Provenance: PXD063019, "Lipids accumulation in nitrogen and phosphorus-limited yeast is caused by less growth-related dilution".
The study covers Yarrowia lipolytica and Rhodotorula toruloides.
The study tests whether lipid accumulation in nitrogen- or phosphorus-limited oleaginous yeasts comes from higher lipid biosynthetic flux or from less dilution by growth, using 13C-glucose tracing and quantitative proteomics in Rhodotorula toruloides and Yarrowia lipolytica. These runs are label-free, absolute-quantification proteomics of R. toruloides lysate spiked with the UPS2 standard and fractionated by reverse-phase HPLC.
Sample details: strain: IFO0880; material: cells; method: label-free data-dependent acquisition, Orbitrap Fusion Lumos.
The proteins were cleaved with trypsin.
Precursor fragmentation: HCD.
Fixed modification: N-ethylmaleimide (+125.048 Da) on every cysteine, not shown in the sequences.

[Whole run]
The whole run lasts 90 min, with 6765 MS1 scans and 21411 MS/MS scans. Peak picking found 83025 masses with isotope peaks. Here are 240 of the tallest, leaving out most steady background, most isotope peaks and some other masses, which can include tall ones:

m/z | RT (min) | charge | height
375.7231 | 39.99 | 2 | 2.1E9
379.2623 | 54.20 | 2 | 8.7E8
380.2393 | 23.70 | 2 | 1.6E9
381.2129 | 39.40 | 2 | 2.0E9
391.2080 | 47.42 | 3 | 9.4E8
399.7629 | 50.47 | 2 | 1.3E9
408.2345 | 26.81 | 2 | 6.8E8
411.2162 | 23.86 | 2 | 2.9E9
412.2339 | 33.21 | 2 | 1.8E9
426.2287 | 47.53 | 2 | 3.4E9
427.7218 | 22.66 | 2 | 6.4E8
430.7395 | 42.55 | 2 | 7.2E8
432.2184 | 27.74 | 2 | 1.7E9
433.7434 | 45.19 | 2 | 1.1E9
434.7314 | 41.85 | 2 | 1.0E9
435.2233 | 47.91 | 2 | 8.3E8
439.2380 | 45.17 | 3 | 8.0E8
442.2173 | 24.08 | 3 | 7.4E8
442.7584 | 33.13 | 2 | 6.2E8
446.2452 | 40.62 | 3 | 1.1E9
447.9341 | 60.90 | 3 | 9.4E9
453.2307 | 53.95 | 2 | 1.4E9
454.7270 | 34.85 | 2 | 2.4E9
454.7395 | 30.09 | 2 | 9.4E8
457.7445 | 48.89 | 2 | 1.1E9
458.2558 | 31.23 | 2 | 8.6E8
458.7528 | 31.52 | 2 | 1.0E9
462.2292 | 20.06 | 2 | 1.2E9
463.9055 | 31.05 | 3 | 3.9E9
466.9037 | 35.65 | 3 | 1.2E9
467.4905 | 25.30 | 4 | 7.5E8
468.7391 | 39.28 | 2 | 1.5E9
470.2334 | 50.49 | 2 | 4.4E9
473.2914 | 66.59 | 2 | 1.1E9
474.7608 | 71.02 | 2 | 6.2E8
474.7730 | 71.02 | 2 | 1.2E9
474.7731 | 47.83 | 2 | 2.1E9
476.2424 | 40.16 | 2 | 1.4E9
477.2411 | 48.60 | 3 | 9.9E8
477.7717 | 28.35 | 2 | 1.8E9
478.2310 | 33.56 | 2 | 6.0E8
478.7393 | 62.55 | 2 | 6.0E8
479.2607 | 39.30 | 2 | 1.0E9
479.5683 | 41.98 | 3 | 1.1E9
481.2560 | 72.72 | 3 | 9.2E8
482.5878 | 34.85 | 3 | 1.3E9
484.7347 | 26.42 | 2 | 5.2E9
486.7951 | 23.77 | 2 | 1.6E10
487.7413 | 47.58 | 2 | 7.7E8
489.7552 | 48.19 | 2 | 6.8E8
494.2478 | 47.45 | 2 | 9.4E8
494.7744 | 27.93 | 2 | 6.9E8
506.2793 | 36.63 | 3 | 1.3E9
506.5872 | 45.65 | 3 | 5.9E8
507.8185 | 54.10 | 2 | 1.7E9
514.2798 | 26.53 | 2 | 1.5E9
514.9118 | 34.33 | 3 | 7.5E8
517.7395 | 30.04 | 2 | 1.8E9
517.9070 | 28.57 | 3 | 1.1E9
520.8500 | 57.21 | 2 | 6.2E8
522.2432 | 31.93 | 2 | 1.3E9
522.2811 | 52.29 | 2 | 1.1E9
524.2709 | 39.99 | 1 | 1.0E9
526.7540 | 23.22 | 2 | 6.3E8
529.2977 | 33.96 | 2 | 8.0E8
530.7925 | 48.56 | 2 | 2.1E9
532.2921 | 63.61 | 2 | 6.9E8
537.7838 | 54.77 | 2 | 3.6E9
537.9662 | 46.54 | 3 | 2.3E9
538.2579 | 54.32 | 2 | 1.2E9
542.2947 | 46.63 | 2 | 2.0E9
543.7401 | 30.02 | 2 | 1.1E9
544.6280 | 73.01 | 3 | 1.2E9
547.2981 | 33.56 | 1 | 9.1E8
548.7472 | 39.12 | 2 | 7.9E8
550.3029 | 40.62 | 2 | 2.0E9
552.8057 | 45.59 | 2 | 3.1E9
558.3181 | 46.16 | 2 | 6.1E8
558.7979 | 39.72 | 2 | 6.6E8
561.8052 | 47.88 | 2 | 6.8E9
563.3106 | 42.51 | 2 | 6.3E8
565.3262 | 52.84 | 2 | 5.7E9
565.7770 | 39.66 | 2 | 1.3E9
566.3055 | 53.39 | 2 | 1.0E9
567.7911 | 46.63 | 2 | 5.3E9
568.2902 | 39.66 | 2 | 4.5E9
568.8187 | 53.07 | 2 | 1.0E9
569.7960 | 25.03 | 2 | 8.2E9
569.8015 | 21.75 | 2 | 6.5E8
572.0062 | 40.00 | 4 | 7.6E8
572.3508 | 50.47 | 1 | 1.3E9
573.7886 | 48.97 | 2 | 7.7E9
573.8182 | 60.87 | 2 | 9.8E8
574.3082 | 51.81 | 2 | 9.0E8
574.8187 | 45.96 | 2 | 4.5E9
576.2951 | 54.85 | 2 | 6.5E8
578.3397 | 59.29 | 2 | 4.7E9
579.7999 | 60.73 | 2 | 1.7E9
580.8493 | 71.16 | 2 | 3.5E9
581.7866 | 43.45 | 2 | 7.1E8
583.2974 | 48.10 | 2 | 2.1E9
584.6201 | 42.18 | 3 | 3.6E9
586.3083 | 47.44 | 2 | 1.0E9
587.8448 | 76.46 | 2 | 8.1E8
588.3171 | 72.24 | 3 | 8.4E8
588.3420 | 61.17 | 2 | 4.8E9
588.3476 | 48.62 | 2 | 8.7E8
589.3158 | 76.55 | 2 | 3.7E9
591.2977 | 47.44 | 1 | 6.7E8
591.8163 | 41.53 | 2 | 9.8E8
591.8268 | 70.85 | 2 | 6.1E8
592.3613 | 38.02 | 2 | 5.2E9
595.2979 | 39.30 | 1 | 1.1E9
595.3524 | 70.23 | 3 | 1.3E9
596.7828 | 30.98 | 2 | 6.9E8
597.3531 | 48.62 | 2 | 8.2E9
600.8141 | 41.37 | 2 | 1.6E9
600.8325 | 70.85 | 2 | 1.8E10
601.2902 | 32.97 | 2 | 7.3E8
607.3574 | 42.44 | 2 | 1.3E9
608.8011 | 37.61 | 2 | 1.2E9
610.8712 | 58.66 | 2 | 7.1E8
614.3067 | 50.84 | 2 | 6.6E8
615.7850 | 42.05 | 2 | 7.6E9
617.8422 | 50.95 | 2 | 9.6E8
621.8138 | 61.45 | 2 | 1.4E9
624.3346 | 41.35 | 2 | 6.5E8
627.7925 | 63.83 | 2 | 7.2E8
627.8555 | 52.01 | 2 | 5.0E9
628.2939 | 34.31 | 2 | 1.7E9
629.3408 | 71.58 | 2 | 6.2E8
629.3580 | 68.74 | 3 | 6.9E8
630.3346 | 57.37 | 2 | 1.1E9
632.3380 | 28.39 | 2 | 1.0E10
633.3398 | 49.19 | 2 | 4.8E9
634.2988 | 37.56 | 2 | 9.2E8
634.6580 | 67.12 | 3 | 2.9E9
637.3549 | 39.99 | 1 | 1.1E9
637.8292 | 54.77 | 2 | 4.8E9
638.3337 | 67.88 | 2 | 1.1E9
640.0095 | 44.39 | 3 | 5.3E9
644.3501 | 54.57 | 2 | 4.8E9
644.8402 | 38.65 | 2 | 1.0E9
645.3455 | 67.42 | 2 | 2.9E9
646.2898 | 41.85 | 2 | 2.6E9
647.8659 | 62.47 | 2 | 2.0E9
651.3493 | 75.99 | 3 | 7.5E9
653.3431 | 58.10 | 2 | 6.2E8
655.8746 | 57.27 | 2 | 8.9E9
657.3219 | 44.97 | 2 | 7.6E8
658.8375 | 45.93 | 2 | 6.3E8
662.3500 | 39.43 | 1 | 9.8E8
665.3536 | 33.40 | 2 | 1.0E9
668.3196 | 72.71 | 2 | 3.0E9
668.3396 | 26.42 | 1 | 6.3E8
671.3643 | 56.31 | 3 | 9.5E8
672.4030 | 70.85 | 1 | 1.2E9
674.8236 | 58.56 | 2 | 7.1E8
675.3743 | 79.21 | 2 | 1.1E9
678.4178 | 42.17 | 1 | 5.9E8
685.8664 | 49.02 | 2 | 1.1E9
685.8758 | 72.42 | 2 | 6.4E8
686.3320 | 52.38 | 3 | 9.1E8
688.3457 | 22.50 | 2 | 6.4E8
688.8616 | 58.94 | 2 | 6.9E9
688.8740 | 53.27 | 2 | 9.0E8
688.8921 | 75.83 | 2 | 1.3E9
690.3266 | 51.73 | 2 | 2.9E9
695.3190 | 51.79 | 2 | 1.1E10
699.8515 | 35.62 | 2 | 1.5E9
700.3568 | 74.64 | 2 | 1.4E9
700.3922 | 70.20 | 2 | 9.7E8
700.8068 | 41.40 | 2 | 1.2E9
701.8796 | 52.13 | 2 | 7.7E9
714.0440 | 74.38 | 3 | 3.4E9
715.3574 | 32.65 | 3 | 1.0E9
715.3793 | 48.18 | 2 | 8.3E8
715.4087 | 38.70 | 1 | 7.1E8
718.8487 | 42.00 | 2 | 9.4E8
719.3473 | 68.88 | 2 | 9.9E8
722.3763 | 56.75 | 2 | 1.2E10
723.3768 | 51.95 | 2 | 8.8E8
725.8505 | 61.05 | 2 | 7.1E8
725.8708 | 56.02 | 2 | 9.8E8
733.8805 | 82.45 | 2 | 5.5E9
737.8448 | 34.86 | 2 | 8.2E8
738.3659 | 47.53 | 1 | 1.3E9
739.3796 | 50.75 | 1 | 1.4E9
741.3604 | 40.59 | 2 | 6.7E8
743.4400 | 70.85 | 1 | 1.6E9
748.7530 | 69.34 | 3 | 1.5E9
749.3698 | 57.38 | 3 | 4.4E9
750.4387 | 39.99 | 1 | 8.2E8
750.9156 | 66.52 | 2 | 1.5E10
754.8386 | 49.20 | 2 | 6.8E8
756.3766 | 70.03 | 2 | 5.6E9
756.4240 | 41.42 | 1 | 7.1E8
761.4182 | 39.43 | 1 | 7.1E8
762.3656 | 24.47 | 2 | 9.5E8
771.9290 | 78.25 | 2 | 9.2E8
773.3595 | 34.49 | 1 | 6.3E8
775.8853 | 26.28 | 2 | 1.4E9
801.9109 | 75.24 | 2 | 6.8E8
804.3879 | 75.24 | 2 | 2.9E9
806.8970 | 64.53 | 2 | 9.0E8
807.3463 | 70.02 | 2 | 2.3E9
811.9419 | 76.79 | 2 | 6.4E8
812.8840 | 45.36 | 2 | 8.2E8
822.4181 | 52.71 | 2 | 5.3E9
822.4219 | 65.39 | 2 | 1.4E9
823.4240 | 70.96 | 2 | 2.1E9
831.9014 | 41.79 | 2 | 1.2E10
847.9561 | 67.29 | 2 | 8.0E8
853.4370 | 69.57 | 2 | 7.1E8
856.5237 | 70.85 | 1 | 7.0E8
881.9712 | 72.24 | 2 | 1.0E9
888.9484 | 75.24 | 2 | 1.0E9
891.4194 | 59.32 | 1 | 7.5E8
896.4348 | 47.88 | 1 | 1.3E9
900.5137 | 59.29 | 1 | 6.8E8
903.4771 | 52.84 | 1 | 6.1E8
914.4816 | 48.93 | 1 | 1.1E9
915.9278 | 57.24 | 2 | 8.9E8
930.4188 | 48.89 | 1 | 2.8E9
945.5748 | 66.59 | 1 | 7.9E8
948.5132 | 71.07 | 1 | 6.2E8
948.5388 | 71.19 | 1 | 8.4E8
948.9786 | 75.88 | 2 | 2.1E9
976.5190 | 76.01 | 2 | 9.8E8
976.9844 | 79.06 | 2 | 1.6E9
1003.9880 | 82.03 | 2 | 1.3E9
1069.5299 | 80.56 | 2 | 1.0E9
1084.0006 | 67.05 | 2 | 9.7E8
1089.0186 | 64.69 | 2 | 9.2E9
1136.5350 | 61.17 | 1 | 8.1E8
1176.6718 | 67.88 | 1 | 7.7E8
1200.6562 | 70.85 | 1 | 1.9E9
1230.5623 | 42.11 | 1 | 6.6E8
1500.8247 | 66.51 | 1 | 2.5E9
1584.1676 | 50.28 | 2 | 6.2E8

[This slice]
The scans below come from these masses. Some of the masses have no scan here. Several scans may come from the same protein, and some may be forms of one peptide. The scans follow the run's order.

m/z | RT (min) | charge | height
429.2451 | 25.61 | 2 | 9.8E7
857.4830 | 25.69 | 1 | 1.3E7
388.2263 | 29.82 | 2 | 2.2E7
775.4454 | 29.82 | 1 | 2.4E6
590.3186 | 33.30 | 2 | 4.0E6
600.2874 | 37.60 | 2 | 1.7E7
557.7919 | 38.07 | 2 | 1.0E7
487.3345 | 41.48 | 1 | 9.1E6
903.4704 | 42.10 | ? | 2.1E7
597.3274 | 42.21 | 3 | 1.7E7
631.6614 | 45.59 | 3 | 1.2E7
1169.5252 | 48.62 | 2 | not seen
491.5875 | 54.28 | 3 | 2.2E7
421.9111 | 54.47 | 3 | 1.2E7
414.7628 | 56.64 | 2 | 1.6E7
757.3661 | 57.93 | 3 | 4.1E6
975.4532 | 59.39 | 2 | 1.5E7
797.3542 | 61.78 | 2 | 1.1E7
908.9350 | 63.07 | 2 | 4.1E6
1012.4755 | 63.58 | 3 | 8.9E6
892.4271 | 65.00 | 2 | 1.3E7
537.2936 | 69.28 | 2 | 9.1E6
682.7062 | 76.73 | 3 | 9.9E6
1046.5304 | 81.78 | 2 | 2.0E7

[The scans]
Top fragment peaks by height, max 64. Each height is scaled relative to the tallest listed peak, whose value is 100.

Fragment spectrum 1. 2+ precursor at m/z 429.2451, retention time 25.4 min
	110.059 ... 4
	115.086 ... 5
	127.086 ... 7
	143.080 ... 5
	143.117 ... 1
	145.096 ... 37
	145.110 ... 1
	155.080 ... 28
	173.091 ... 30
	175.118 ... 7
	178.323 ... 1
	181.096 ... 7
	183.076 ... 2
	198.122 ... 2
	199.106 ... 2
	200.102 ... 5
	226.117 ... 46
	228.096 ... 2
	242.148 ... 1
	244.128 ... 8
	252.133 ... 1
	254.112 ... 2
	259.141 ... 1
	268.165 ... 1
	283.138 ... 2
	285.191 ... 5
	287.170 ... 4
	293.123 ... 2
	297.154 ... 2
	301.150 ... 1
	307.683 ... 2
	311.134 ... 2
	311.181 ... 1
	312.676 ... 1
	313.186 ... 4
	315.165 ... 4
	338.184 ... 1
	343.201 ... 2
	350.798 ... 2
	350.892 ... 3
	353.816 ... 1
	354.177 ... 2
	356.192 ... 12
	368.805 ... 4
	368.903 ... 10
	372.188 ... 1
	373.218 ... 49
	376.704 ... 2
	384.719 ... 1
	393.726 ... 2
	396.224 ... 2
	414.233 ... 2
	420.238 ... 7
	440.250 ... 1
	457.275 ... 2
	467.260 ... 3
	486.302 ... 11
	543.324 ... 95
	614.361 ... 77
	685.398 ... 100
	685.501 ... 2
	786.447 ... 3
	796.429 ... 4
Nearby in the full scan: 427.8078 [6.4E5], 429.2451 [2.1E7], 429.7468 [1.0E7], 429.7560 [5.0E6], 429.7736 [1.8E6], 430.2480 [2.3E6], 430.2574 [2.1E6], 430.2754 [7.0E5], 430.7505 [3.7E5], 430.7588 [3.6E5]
Candidates:
1. ATAAGLPTR, 99%
Assignments:
115.086  internal-AA-28
143.080  internal-AA
145.096  a2
155.080  b2-18
173.091  b2
175.118  y1
181.096  internal-PT-18
199.106  internal-PT
200.102  internal-AAG
226.117  b3-18
242.148  internal-AGL
244.128  b3
259.141  y2-17
268.165  internal-GLP
287.170  a4
297.154  b4-18
301.150  internal-TAAG
307.683  y6(2+)
313.186  internal-AAGL
315.165  b4
343.201  y7(2+)
354.177  b5-18
356.192  y3-17
372.188  b5
373.218  y3
384.719  y8-18(2+)
393.726  y8(2+)
420.238  precursor-18(2+)
467.260  b6-18
486.302  y4
543.324  y5
614.361  y6
685.398  y7
786.447  y8

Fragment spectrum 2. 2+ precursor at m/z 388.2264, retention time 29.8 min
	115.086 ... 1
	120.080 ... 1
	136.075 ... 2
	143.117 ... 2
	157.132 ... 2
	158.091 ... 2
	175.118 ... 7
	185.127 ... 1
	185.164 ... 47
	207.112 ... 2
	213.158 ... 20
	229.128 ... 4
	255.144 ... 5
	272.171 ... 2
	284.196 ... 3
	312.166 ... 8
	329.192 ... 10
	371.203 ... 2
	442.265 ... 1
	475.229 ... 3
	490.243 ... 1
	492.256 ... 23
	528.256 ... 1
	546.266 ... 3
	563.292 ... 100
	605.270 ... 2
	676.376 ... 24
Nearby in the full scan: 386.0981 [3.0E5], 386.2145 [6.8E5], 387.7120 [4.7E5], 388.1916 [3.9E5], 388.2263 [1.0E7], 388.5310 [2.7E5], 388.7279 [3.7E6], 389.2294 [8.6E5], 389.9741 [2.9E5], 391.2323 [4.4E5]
Candidates:
1. VLAYGPR, 99%
Assignments:
136.075  Imm-Y
157.132  internal-LA-28
158.091  y1-17
175.118  y1
185.127  internal-LA
185.164  a2
213.158  b2
255.144  y2-17
272.171  y2
284.196  b3
312.166  y3-17
329.192  y3
475.229  y4-17
492.256  y4
546.266  y5-17
563.292  y5
676.376  y6

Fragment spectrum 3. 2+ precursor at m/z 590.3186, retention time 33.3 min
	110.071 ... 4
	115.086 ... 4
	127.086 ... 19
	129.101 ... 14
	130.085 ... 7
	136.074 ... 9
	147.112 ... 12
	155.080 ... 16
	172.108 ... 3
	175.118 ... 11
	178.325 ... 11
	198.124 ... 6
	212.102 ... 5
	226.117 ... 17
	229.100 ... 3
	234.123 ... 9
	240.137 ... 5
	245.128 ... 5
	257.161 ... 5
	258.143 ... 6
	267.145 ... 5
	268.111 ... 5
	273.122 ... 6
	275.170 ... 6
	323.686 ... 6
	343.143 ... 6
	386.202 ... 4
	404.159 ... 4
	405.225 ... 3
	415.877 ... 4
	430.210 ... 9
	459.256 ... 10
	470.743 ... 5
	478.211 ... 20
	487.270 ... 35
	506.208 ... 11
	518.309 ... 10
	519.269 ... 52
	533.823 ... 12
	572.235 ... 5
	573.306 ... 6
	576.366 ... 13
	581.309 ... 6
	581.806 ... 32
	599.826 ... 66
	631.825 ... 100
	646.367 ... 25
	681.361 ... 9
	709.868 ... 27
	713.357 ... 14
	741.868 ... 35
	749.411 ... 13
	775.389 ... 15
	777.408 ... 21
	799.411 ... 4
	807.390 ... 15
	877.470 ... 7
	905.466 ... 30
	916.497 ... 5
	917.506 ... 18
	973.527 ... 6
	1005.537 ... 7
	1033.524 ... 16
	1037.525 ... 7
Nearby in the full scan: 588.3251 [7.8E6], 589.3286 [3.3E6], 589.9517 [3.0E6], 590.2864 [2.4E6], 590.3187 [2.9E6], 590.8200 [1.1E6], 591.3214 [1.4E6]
Candidates:
1. RTFLQMQQK, 98%
Assignments:
129.101  y1-18
130.085  y1-17
147.112  y1
257.161  y2-18
258.143  y2-17
275.170  y2
323.686  b5(2+)
386.202  y3-17
405.225  b3
518.309  b4
581.309  precursor-18(2+)
581.806  precursor-17(2+)
646.367  b5
749.411  a6
777.408  b6
877.470  a7
905.466  b7
1033.524  b8

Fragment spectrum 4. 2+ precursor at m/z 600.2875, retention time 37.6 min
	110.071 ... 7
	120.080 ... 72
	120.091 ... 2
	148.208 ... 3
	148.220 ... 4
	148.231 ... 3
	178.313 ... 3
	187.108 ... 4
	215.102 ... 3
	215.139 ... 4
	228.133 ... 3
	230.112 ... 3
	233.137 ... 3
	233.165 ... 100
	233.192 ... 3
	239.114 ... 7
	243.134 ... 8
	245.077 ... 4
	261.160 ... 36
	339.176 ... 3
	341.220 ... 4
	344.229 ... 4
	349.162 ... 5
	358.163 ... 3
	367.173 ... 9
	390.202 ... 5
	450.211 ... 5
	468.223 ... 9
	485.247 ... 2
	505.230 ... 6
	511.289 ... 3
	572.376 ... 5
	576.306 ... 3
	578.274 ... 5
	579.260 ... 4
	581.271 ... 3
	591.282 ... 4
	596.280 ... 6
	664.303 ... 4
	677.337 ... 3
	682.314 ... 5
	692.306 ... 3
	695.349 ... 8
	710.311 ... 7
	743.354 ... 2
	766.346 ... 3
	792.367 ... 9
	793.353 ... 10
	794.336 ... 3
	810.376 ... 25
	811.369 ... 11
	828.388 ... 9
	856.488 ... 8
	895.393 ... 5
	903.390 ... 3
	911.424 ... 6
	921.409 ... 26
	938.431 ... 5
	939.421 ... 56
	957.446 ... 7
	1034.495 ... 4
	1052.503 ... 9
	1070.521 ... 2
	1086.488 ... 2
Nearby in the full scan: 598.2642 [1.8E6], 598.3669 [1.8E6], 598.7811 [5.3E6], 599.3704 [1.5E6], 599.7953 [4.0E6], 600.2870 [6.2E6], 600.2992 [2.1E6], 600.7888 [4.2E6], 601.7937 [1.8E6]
Candidates: unidentified

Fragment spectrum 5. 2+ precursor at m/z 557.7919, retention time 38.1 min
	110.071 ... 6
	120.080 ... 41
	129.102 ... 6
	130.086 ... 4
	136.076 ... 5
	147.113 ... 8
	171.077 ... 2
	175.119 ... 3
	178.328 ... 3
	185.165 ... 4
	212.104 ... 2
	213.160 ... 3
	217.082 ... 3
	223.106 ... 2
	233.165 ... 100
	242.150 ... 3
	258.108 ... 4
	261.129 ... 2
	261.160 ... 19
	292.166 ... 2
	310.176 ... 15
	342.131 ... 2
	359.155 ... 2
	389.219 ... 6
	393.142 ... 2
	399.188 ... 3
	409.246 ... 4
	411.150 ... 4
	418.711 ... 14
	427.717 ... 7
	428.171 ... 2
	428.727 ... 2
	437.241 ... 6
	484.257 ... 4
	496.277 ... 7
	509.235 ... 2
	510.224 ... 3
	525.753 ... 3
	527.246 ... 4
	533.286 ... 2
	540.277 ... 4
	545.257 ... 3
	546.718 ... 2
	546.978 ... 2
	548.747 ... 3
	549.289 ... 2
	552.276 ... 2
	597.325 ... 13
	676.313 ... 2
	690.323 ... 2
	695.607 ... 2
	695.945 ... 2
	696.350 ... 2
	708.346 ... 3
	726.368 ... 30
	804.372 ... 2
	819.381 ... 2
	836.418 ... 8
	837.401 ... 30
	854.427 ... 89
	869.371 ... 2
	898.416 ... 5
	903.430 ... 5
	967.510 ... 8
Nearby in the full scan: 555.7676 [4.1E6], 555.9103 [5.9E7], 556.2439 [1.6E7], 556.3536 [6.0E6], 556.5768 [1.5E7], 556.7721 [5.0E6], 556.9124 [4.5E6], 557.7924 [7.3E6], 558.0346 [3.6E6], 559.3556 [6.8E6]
Candidates:
1. FIQQ[Deamidated]TSVYK, 99%
Assignments:
120.080  Imm-F
129.102  y1-18
130.086  y1-17
136.076  Imm-Y
147.113  y1
233.165  a2
242.150  internal-IQ
258.108  internal-QQ[Deamidated]
261.160  b2
292.166  y2-18
310.176  y2
359.155  internal-QQ[Deamidated]T
389.219  b3
409.246  y3
418.711  y7-18(2+)
427.717  y7(2+)
484.257  y8(2+)
496.277  y4
597.325  y5
726.368  y6
836.418  y7-18
837.401  y7-17
854.427  y7
967.510  y8

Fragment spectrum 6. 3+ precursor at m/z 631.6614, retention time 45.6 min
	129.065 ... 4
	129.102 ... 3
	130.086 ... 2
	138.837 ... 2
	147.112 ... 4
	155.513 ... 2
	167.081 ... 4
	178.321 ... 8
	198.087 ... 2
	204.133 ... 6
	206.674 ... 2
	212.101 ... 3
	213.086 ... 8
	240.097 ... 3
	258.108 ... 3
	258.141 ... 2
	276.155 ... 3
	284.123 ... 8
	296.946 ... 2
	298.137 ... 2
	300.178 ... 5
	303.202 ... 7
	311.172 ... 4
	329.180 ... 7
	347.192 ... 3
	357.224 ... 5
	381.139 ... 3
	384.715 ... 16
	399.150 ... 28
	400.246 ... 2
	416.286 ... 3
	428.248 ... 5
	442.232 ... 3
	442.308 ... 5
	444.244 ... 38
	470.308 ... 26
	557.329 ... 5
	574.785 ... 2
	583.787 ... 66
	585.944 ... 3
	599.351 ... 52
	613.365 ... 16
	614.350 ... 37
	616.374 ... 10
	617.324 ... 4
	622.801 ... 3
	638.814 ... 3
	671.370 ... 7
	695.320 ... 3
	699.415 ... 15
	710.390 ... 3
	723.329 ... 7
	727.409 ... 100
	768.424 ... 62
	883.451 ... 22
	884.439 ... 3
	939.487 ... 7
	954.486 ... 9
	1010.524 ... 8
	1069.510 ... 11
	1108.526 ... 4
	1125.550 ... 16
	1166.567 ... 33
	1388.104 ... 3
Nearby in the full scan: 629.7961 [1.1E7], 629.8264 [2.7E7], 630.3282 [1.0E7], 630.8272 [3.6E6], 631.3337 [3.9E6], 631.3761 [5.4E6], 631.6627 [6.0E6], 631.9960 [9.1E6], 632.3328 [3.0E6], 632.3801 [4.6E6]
Candidates:
1. RISIEQPN[Deamidated]ADPNLPAEK, 99%
Assignments:
129.102  y1-18
130.086  y1-17
147.112  y1
212.101  internal-PN
213.086  internal-PN[Deamidated]
240.097  internal-EQ-18
258.108  internal-EQ
258.141  y2-18
276.155  y2
284.123  internal-PN[Deamidated]A
298.137  internal-PAE
300.178  b5(2+)
329.180  y3-18
347.192  y3
357.224  b3
384.715  y7(2+)
399.150  internal-PN[Deamidated]AD
442.232  y8(2+)
444.244  y4
470.308  b4
557.329  y5
574.785  y11-18(2+)
583.787  y11(2+)
599.351  b5
638.814  y12-18(2+)
671.370  y6
699.415  a6
727.409  b6
768.424  y7
883.451  y8
939.487  b8
954.486  y9
1010.524  b9
1069.510  y10
1108.526  b10-17
1125.550  b10
1166.567  y11

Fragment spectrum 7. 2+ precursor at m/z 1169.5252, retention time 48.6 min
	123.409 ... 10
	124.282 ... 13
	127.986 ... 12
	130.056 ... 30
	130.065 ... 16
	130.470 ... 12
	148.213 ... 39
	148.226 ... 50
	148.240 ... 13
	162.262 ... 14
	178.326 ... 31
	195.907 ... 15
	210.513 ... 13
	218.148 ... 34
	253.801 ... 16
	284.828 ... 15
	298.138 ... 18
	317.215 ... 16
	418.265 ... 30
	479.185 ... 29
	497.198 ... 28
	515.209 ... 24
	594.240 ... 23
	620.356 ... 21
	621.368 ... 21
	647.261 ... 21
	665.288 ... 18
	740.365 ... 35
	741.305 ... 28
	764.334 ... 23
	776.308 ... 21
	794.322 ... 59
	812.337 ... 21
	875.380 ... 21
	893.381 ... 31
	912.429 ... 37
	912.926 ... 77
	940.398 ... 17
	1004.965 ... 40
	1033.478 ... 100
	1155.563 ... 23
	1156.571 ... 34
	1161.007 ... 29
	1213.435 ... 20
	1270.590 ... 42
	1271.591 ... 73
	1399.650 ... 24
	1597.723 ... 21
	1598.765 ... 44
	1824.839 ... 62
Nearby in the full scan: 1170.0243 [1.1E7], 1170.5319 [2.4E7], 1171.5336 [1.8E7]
Candidates:
1. SGEGPSPEAQQN[Deamidated]GWYETTTVAK, 90%
Assignments:
218.148  y2
298.138  internal-PEA
317.215  y3
418.265  y4
497.198  b6-18
515.209  b6
620.356  y6
741.305  b8
794.322  b9-18
812.337  b9
912.429  y16(2+)
912.926  y16(2+) isotope
940.398  b10
1155.563  y10
1161.007  precursor-17(2+)
1270.590  y11
1597.723  y14

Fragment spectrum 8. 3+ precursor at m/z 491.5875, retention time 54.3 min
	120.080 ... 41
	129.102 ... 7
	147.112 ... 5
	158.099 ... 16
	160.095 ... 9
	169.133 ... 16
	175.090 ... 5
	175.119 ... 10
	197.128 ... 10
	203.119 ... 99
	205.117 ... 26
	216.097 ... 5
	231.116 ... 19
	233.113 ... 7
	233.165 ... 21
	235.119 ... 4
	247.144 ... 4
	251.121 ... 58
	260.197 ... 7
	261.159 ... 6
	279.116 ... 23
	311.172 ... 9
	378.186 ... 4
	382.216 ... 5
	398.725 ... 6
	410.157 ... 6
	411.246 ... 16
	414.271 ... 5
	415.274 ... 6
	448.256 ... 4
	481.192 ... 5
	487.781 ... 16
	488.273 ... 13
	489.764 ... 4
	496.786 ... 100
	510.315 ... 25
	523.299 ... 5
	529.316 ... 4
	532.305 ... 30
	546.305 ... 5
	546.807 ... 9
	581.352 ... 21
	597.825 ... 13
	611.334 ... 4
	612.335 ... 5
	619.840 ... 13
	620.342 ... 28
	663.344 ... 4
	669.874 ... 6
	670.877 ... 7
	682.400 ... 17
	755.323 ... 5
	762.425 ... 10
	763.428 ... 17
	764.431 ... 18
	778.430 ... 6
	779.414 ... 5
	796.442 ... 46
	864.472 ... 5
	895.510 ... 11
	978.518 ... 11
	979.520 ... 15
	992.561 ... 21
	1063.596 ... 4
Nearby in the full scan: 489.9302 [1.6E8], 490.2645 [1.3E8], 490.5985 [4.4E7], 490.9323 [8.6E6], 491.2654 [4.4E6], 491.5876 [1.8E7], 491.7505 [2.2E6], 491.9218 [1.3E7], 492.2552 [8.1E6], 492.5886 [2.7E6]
Candidates:
1. FMMAPVNTAVVHR, 99%
Assignments:
120.080  Imm-F
169.133  internal-PV-28
175.119  y1
197.128  internal-PV
216.097  internal-NT
251.121  a2
279.116  b2
311.172  internal-PVN
398.725  y7(2+)
410.157  b3
411.246  y3
448.256  y8(2+)
481.192  b4
487.781  y9-18(2+)
488.273  y9-17(2+)
496.786  y9(2+)
510.315  y4
523.299  y10-18(2+)
532.305  y10(2+)
581.352  y5
597.825  y11(2+)
663.344  y12(2+)
682.400  y6
778.430  y7-18
779.414  y7-17
796.442  y7
895.510  y8
992.561  y9
1063.596  y10

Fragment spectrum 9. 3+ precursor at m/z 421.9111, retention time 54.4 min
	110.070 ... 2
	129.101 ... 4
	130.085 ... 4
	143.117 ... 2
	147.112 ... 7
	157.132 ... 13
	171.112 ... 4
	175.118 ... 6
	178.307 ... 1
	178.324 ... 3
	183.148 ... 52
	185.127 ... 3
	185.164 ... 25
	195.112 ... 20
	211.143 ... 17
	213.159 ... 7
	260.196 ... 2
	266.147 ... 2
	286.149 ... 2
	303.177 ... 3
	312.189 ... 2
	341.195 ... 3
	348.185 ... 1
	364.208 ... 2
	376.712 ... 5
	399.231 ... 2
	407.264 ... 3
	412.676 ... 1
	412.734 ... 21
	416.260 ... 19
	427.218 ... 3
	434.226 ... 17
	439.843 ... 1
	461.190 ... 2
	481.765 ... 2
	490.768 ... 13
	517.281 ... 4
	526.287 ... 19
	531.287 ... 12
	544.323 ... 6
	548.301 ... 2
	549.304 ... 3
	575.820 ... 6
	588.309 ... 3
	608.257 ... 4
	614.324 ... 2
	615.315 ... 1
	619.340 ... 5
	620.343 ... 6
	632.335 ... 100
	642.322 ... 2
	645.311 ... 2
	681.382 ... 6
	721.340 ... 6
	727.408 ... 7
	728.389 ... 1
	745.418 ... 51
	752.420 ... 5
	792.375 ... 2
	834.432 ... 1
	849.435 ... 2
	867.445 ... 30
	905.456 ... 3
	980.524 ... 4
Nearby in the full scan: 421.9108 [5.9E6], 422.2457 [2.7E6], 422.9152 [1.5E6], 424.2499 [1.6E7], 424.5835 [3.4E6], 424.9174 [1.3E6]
Candidates:
1. IVALN[Deamidated]AHHFLK, 99%
Assignments:
110.070  Imm-H
129.101  y1-18
130.085  y1-17
147.112  y1
185.164  a2
213.159  b2
260.196  y2
341.195  y5(2+)
376.712  y6(2+)
407.264  y3
434.226  y7(2+)
461.190  internal-N[Deamidated]AHH
490.768  y8(2+)
526.287  y9(2+)
544.323  y4
575.820  y10(2+)
681.382  y5
752.420  y6
867.445  y7
980.524  y8

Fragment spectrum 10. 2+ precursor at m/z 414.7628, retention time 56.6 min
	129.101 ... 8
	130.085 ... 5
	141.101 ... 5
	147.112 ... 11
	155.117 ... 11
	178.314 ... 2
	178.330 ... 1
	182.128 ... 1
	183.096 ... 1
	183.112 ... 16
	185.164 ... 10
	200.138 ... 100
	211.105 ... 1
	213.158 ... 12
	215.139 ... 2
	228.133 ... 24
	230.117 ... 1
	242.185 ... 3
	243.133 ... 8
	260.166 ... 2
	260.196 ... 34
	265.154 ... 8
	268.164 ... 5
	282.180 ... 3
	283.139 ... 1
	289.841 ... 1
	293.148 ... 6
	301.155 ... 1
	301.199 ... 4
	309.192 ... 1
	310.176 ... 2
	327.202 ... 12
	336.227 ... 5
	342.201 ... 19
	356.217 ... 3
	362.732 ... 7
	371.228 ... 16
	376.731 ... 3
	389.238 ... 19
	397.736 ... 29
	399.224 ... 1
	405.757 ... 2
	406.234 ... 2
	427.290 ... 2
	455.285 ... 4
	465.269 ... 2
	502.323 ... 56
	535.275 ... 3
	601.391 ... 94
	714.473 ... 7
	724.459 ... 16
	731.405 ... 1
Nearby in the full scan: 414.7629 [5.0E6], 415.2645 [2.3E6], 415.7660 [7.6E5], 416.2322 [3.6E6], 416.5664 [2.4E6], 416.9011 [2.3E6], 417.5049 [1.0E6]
Candidates:
1. NLVIELK, 99%
Assignments:
129.101  y1-18
130.085  y1-17
147.112  y1
185.164  internal-LV-28
200.138  a2
211.105  b2-17
213.158  internal-LV
215.139  internal-IE-28
228.133  b2
242.185  y2-18
243.133  internal-IE
260.196  y2
301.199  y5(2+)
309.192  b3-18
310.176  b3-17
327.202  b3
342.201  internal-VIE
356.217  internal-IEL
371.228  y3-18
389.238  y3
405.757  precursor-18(2+)
455.285  internal-LVIE
502.323  y4
601.391  y5
714.473  y6

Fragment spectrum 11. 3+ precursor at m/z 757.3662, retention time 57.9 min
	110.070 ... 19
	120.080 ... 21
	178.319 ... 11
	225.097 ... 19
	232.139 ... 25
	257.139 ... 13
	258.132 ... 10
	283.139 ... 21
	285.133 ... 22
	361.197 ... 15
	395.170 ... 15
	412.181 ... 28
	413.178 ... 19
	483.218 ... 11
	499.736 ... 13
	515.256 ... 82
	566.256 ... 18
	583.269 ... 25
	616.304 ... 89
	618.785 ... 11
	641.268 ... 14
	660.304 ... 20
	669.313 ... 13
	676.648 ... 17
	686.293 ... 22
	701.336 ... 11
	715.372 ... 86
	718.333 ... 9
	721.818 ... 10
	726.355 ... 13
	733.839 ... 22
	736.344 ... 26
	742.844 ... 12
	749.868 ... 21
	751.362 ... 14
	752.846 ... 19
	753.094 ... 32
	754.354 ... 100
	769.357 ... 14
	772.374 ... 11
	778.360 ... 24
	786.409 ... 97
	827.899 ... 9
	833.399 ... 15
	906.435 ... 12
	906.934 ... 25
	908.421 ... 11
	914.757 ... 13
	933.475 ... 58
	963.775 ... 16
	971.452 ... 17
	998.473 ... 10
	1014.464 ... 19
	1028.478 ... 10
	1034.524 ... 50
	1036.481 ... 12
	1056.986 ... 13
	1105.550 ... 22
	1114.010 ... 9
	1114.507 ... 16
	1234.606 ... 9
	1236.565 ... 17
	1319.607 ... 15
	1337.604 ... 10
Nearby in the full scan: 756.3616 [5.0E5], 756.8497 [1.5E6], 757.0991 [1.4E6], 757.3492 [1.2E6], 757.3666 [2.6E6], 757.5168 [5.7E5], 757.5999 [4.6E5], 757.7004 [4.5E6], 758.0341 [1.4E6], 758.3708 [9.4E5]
Candidates:
1. SHSTPMLPGQEATFAVTPADGR, 99%
Assignments:
110.070  Imm-H
120.080  Imm-F
225.097  b2
232.139  y2
258.132  y5(2+)
283.139  internal-PGQ
395.170  b4-18
412.181  internal-PGQE
413.178  b4
483.218  internal-PGQEA
515.256  y5
583.269  b11(2+)
616.304  y6
618.785  b12(2+)
641.268  b6
660.304  b13-18(2+)
669.313  b13(2+)
701.336  y14-18(2+)
715.372  y7
726.355  a7
733.839  b14-18(2+)
736.344  b7-18
742.844  b14(2+)
749.868  y15-18(2+)
751.362  precursor-18(3+)
754.354  b7
769.357  b15-18(2+)
778.360  b15(2+)
786.409  y8
827.899  b16(2+)
833.399  b8-18
908.421  b9
933.475  y9
1034.524  y10
1036.481  b10
1105.550  y11
1234.606  y12
1236.565  b12
1319.607  b13-18
1337.604  b13

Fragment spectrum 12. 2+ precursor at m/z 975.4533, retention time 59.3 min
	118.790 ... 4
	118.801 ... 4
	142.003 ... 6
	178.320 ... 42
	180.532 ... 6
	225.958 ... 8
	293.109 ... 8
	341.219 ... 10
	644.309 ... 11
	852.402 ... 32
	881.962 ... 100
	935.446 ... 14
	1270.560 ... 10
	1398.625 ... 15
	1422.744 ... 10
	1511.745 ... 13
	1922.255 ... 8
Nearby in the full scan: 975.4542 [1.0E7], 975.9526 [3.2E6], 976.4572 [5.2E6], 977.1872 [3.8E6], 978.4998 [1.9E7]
Candidates:
1. NPVEHFQPYSAQLQEY, 85%
Assignments:
293.109  y2-18
852.402  b7
1270.560  b11
1398.625  b12
1511.745  b13

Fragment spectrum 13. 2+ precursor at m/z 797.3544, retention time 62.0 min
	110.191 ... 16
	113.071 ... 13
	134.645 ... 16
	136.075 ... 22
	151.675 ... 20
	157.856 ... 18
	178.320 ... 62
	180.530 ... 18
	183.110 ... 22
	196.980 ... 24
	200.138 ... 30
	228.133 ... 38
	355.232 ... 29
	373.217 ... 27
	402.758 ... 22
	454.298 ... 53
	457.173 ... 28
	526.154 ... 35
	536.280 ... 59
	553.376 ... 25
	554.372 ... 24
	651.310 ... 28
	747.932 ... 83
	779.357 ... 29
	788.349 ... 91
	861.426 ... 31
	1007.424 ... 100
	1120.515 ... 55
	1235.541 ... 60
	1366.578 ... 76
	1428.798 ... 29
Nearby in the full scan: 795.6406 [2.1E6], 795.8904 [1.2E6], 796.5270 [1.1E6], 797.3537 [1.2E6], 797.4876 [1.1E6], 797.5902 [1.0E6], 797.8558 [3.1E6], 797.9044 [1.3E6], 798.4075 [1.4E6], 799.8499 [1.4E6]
Candidates:
1. QVMDICGADYPTR, 99%
Assignments:
136.075  Imm-Y
200.138  a2
228.133  b2
373.217  y3
457.173  b4-17
536.280  y4
651.310  y5
779.357  y7
788.349  precursor-18(2+)
1007.424  y8
1120.515  y9
1235.541  y10
1366.578  y11

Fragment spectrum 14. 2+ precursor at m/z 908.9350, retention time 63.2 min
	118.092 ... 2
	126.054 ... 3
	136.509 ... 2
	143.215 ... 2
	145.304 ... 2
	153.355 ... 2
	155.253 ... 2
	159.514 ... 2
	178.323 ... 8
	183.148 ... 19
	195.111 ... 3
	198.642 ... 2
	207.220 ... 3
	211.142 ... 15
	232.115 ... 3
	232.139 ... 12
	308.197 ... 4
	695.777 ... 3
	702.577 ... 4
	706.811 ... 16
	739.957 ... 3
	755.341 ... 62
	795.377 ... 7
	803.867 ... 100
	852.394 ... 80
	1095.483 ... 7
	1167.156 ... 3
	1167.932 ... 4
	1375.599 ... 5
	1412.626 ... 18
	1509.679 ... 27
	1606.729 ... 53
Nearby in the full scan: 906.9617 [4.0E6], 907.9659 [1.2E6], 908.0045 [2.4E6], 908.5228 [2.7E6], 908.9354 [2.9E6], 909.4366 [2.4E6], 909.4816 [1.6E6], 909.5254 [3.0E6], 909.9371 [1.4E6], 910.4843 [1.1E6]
Candidates:
1. LPPPPGYANDYVWDGR, 90%
Assignments:
183.148  a2
195.111  internal-PP
211.142  b2
232.139  y2
308.197  b3
706.811  y12(2+)
755.341  y13(2+)
795.377  y6
803.867  y14(2+)
852.394  y15(2+)
1095.483  y9
1412.626  y12
1509.679  y13
1606.729  y14

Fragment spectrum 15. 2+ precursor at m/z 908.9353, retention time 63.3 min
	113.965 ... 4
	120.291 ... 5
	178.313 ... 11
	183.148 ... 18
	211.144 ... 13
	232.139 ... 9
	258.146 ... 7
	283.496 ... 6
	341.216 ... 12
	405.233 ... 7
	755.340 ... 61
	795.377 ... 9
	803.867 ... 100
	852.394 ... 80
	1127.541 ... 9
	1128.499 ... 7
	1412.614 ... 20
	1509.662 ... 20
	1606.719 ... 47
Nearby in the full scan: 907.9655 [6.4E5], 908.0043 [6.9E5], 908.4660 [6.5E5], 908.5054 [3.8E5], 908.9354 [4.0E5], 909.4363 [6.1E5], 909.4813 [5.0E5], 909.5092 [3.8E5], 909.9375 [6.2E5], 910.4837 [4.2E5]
Same precursor as scan 14 and at about the same time. Recurring here: scan 14's y2, y6, y12, y13, y13(2+), y14, y14(2+) and y15(2+).
Candidates:
1. LPPPPGYANDYVWDGR, 90%
Assignments:
183.148  a2
211.144  b2
232.139  y2
755.340  y13(2+)
795.377  y6
803.867  y14(2+)
852.394  y15(2+)
1412.614  y12
1509.662  y13
1606.719  y14

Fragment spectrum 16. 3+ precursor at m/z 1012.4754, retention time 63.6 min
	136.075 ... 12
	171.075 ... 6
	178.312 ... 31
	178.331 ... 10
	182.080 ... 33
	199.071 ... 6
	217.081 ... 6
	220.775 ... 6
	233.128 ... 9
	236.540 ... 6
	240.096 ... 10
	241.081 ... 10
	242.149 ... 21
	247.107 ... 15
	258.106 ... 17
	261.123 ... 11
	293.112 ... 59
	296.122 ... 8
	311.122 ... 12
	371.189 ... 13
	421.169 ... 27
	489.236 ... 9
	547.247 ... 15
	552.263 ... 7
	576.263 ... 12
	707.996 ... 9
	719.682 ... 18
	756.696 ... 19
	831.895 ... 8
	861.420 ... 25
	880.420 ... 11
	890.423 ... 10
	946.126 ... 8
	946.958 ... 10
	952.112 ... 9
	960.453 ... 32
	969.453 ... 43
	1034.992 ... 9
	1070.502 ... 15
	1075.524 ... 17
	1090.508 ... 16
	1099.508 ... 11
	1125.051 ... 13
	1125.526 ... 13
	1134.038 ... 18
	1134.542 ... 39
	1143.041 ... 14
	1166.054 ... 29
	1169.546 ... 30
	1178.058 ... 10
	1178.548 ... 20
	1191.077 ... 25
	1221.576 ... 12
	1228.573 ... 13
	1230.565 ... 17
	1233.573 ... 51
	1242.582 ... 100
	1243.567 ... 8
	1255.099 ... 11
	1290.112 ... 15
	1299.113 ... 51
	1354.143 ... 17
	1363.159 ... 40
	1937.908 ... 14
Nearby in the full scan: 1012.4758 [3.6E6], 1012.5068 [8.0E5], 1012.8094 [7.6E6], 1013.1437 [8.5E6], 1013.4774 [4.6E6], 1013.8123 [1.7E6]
Candidates:
1. ESPYVEPAGRNPVEHFQPYSAQLQEY, 90%
Assignments:
136.075  Imm-Y
182.080  y1
199.071  b2-18
217.081  b2
233.128  internal-PY-28
240.096  internal-QE-18
242.149  internal-QL
258.106  internal-QE
261.123  internal-PY
293.112  y2-18
296.122  b3-18
311.122  y2
371.189  internal-LQE
421.169  y3-18
547.247  internal-PYSAQ
552.263  y4
576.263  b5
831.895  b15(2+)
960.453  b17-18(2+)
969.453  b17(2+)
1090.508  b19-18(2+)
1099.508  b19(2+)
1134.038  b20-18(2+)
1134.542  b20-18(2+) isotope
1143.041  b20(2+)
1166.054  y20(2+)
1169.546  b21-18(2+)
1178.548  b21(2+)
1221.576  y21-18(2+)
1230.565  y21(2+)
1233.573  b22-18(2+)
1242.582  b22(2+)
1290.112  b23-18(2+)
1299.113  b23(2+)
1354.143  b24-18(2+)
1363.159  b24(2+)
1937.908  b17

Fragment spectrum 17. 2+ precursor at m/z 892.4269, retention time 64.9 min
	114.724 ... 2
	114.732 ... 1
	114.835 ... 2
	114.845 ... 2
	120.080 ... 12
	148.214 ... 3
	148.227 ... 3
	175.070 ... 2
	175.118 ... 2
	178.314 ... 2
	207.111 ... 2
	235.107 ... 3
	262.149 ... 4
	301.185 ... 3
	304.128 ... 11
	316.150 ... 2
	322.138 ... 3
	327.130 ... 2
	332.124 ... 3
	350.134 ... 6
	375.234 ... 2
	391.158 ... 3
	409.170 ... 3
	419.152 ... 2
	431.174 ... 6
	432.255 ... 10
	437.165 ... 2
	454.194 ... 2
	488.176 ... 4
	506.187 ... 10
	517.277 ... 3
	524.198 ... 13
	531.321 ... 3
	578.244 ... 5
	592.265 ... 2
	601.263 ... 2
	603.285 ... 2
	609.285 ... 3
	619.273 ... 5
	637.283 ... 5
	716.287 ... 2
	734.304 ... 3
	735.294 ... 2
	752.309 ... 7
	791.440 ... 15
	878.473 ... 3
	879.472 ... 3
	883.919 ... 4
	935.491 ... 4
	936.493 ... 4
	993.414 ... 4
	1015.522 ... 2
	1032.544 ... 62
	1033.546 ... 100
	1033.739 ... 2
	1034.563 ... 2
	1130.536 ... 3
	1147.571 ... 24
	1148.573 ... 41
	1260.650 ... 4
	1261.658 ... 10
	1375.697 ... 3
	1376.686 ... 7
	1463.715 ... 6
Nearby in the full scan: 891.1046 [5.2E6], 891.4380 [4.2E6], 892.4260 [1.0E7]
Candidates:
1. SSFSDIDPGSPYVGLSR, 99%
Assignments:
120.080  Imm-F
175.070  b2
175.118  y1
207.111  internal-SF-28
235.107  internal-SF
262.149  y2
304.128  b3-18
316.150  internal-SDI
322.138  b3
332.124  internal-FSD-18
350.134  internal-FSD
375.234  y3
391.158  b4-18
409.170  b4
431.174  internal-SDID
432.255  y4
437.165  internal-SFSD
506.187  b5-18
524.198  b5
531.321  y5
609.285  a6
619.273  b6-18
637.283  b6
734.304  b7-18
752.309  b7
791.440  y7
878.473  y8
883.919  precursor-17(2+)
935.491  y9
936.493  y9 isotope
993.414  b10
1015.522  y10-17
1032.544  y10
1130.536  y11-17
1147.571  y11
1260.650  y12
1375.697  y13

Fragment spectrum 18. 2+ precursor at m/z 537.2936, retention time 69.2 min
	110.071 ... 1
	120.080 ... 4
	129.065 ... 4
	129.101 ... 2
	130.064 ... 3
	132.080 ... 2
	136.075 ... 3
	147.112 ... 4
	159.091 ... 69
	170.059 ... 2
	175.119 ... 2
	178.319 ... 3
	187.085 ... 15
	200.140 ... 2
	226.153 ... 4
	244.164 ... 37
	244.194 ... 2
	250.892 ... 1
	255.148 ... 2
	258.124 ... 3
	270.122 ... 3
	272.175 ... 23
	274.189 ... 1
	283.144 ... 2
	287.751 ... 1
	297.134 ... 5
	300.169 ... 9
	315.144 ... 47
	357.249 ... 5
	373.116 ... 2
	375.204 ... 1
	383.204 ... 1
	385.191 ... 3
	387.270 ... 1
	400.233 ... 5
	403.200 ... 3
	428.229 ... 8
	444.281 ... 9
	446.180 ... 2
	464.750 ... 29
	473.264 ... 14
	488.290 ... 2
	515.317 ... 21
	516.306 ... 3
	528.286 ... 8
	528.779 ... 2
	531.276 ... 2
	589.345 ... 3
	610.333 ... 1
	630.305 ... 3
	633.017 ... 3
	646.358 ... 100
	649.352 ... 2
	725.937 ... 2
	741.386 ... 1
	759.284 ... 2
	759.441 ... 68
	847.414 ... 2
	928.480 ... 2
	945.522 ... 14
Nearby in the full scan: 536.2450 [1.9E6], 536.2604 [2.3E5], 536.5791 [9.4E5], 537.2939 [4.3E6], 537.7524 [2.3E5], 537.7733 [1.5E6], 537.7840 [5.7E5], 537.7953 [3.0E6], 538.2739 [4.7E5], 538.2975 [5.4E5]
Candidates:
1. GAWIMASLPK, 99%
Assignments:
129.065  b2
129.101  y1-18
147.112  y1
159.091  Imm-W
226.153  y2-18
244.164  y2
258.124  internal-AW
272.175  internal-WI-28
297.134  b3-18
300.169  internal-WI
315.144  b3
357.249  y3
400.233  a4
403.200  internal-IMAS
428.229  b4
444.281  y4
464.750  y8-17(2+)
473.264  y8(2+)
515.317  y5
528.286  precursor-18(2+)
528.779  precursor-17(2+)
630.305  b6
646.358  y6
759.441  y7
945.522  y8

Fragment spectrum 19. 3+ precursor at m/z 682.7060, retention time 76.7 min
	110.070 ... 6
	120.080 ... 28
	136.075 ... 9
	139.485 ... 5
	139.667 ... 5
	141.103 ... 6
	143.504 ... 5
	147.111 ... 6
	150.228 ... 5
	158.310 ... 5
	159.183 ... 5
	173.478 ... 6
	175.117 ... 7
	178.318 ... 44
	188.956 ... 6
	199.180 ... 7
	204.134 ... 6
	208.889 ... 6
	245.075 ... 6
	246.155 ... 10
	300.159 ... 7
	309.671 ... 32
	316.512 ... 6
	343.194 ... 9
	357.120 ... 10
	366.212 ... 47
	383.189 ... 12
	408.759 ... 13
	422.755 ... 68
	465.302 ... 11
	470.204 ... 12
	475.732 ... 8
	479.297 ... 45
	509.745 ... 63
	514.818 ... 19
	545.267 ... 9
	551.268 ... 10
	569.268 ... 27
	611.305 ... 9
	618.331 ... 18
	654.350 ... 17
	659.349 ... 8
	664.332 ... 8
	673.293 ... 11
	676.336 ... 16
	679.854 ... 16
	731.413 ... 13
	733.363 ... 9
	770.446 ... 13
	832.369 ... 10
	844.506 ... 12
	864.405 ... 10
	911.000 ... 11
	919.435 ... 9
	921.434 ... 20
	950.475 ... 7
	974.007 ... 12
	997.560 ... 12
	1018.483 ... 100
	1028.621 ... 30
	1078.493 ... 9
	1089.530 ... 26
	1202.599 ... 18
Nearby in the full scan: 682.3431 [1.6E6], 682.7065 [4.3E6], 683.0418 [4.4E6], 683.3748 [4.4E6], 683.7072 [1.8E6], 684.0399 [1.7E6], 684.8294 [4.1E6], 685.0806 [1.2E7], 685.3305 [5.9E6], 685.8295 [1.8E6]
Candidates:
1. PQLAAHLLLAPGMSEALEGK, 99%
Assignments:
110.070  Imm-H
147.111  y1
204.134  y2
309.671  b6(2+)
366.212  b7(2+)
422.755  b8(2+)
479.297  b9(2+)
509.745  y10(2+)
514.818  b10(2+)
545.267  y11(2+)
618.331  b6
731.413  b7
733.363  y7
844.506  b8
864.405  y8
911.000  y18(2+)
921.434  y9
1018.483  y10
1028.621  b10
1089.530  y11
1202.599  y12

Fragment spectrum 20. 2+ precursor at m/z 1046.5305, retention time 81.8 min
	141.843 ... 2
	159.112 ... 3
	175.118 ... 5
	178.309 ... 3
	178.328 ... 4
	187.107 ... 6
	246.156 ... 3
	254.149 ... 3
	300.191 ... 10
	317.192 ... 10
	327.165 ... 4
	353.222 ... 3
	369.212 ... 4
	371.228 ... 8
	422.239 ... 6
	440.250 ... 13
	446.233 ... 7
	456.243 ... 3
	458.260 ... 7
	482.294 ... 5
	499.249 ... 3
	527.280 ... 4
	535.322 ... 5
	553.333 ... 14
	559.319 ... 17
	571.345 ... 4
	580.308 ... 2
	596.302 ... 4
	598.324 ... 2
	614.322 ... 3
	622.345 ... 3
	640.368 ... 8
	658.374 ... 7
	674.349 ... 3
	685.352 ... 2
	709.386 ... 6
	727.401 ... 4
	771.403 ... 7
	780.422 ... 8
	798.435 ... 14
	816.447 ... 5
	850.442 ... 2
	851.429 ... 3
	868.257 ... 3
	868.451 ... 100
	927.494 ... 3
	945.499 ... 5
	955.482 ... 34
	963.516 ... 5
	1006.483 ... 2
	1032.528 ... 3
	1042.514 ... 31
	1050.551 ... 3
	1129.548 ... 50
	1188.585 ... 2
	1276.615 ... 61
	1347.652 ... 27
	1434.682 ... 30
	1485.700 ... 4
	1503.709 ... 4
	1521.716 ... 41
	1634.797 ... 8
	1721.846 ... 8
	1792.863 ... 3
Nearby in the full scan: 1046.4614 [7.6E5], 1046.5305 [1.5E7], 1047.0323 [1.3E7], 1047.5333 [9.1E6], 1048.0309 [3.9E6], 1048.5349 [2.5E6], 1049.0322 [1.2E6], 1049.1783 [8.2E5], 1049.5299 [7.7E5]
Candidates:
1. SVIASLSSAFSSSPPDLEAAR, 99%
Assignments:
159.112  a2
175.118  y1
187.107  b2
246.156  y2
300.191  b3
317.192  y3
353.222  b4-18
371.228  b4
440.250  b5-18
446.233  y4
458.260  b5
553.333  b6-18
559.319  y5
571.345  b6
640.368  b7-18
658.374  b7
674.349  y6
727.401  b8-18
771.403  y7
798.435  b9-18
816.447  b9
850.442  y8-18
851.429  y8-17
868.451  y8
945.499  b10-18
955.482  y9
963.516  b10
1032.528  b11-18
1042.514  y10
1050.551  b11
1129.548  y11
1276.615  y12
1347.652  y13
1434.682  y14
1503.709  y15-18
1521.716  y15
1634.797  y16
1721.846  y17
1792.863  y18

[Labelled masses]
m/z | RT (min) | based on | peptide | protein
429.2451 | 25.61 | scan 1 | ATAAGLPTR | H/ACA ribonucleoprotein complex subunit NOP10 (A0A0K3CMT5)
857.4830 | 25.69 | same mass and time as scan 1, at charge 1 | ATAAGLPTR | H/ACA ribonucleoprotein complex subunit NOP10 (A0A0K3CMT5)
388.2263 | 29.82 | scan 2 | VLAYGPR | Saccharopine dehydrogenase NADP binding domain-containing protein (A0A0K3CK17)
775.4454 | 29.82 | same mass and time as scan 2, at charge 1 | VLAYGPR | Saccharopine dehydrogenase NADP binding domain-containing protein (A0A0K3CK17)
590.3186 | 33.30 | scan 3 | RTFLQMQQK | BY PROTMAP: gi|342319898|gb|EGU11843.1| Co-chaperone protein HscB mitochondrial [Rhodotorula glutinis ATCC 204091] (A0A0K3C8F0)
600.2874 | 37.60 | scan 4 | unlabelled | -
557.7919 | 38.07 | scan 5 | FIQQ[Deamidated]TSVYK | NADH:ubiquinone oxidoreductase 30kDa subunit domain-containing protein (A0A2S9ZWC2)
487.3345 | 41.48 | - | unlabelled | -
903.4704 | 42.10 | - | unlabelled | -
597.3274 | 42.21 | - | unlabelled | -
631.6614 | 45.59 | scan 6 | RISIEQPN[Deamidated]ADPNLPAEK | rRNA 2'-O-methyltransferase fibrillarin (A0A0K3CCA4)
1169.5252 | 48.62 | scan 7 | SGEGPSPEAQQN[Deamidated]GWYETTTVAK | Saccharopine dehydrogenase NADP binding domain-containing protein (A0A0K3CK17)
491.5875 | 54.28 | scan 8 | FMMAPVNTAVVHR | Saccharopine dehydrogenase NADP binding domain-containing protein (A0A0K3CK17)
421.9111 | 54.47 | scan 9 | IVALN[Deamidated]AHHFLK | rRNA 2'-O-methyltransferase fibrillarin (A0A0K3CCA4)
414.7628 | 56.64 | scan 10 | NLVIELK | BY PROTMAP: gi|342319898|gb|EGU11843.1| Co-chaperone protein HscB mitochondrial [Rhodotorula glutinis ATCC 204091] (A0A0K3C8F0)
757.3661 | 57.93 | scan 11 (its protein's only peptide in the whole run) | SHSTPMLPGQEATFAVTPADGR | BY PROTMAP: gi|472586765|gb|EMS24284.1| ABC metal ion transporter, putative [Rhodosporidium toruloides NP11] gi|647398178|emb|CDR41822.1| RHTO0S06e06766g1_1 [Rhodosporidium toruloides] (A0A0K3C8S5) (rests on one peptide)
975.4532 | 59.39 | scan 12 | NPVEHFQPYSAQLQEY | NADH:ubiquinone oxidoreductase 30kDa subunit domain-containing protein (A0A2S9ZWC2)
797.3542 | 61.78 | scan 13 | QVMDICGADYPTR | NADH:ubiquinone oxidoreductase 30kDa subunit domain-containing protein (A0A2S9ZWC2)
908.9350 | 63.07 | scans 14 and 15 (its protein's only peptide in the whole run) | LPPPPGYANDYVWDGR | BY PROTMAP: gi|647397374|emb|CDR40350.1| RHTO0S05e02102g1_1 [Rhodosporidium toruloides] (A0A0K3CGJ1) (rests on one peptide)
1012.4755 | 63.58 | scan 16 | ESPYVEPAGRNPVEHFQPYSAQLQEY | NADH:ubiquinone oxidoreductase 30kDa subunit domain-containing protein (A0A2S9ZWC2)
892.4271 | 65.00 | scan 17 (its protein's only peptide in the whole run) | SSFSDIDPGSPYVGLSR | FGENESH: predicted gene_4.216 protein (A0A0K3C9Z8) (rests on one peptide)
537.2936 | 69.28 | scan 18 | GAWIMASLPK | NADH:ubiquinone oxidoreductase 30kDa subunit domain-containing protein (A0A2S9ZWC2)
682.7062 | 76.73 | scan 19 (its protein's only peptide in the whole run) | PQLAAHLLLAPGMSEALEGK | Pyrroline-5-carboxylate reductase (A0A2T0AEI1) (rests on one peptide)
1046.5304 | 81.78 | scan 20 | SVIASLSSAFSSSPPDLEAAR | BY PROTMAP: gi|342319898|gb|EGU11843.1| Co-chaperone protein HscB mitochondrial [Rhodotorula glutinis ATCC 204091] (A0A0K3C8F0)

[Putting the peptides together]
- Scans 2, 7 and 8: 3 peptides of Saccharopine dehydrogenase NADP binding domain-containing protein (FGENESH: predicted gene_9.234, A0A0K3CK17). These scans cover residues 238-250, 264-270 and 316-337 of its 422 residues.
- Scans 3, 10 and 20: 3 peptides of BY PROTMAP: gi|342319898|gb|EGU11843.1| Co-chaperone protein HscB mitochondrial [Rhodotorula glutinis ATCC 204091] (FGENESH: predicted gene_2.168, A0A0K3C8F0). These scans cover residues 133-141 and 233-260 of its 778 residues.
- Scans 5, 12, 13, 16 and 18: 5 peptides of NADH:ubiquinone oxidoreductase 30kDa subunit domain-containing protein (AAT19DRAFT_11702, A0A2S9ZWC2). These scans cover residues 50-94 and 123-135 of its 289 residues.
- Scans 6 and 9: 2 peptides of rRNA 2'-O-methyltransferase fibrillarin (FGENESH: predicted gene_4.175, A0A0K3CCA4). These scans cover residues 131-147 and 261-271 of its 335 residues.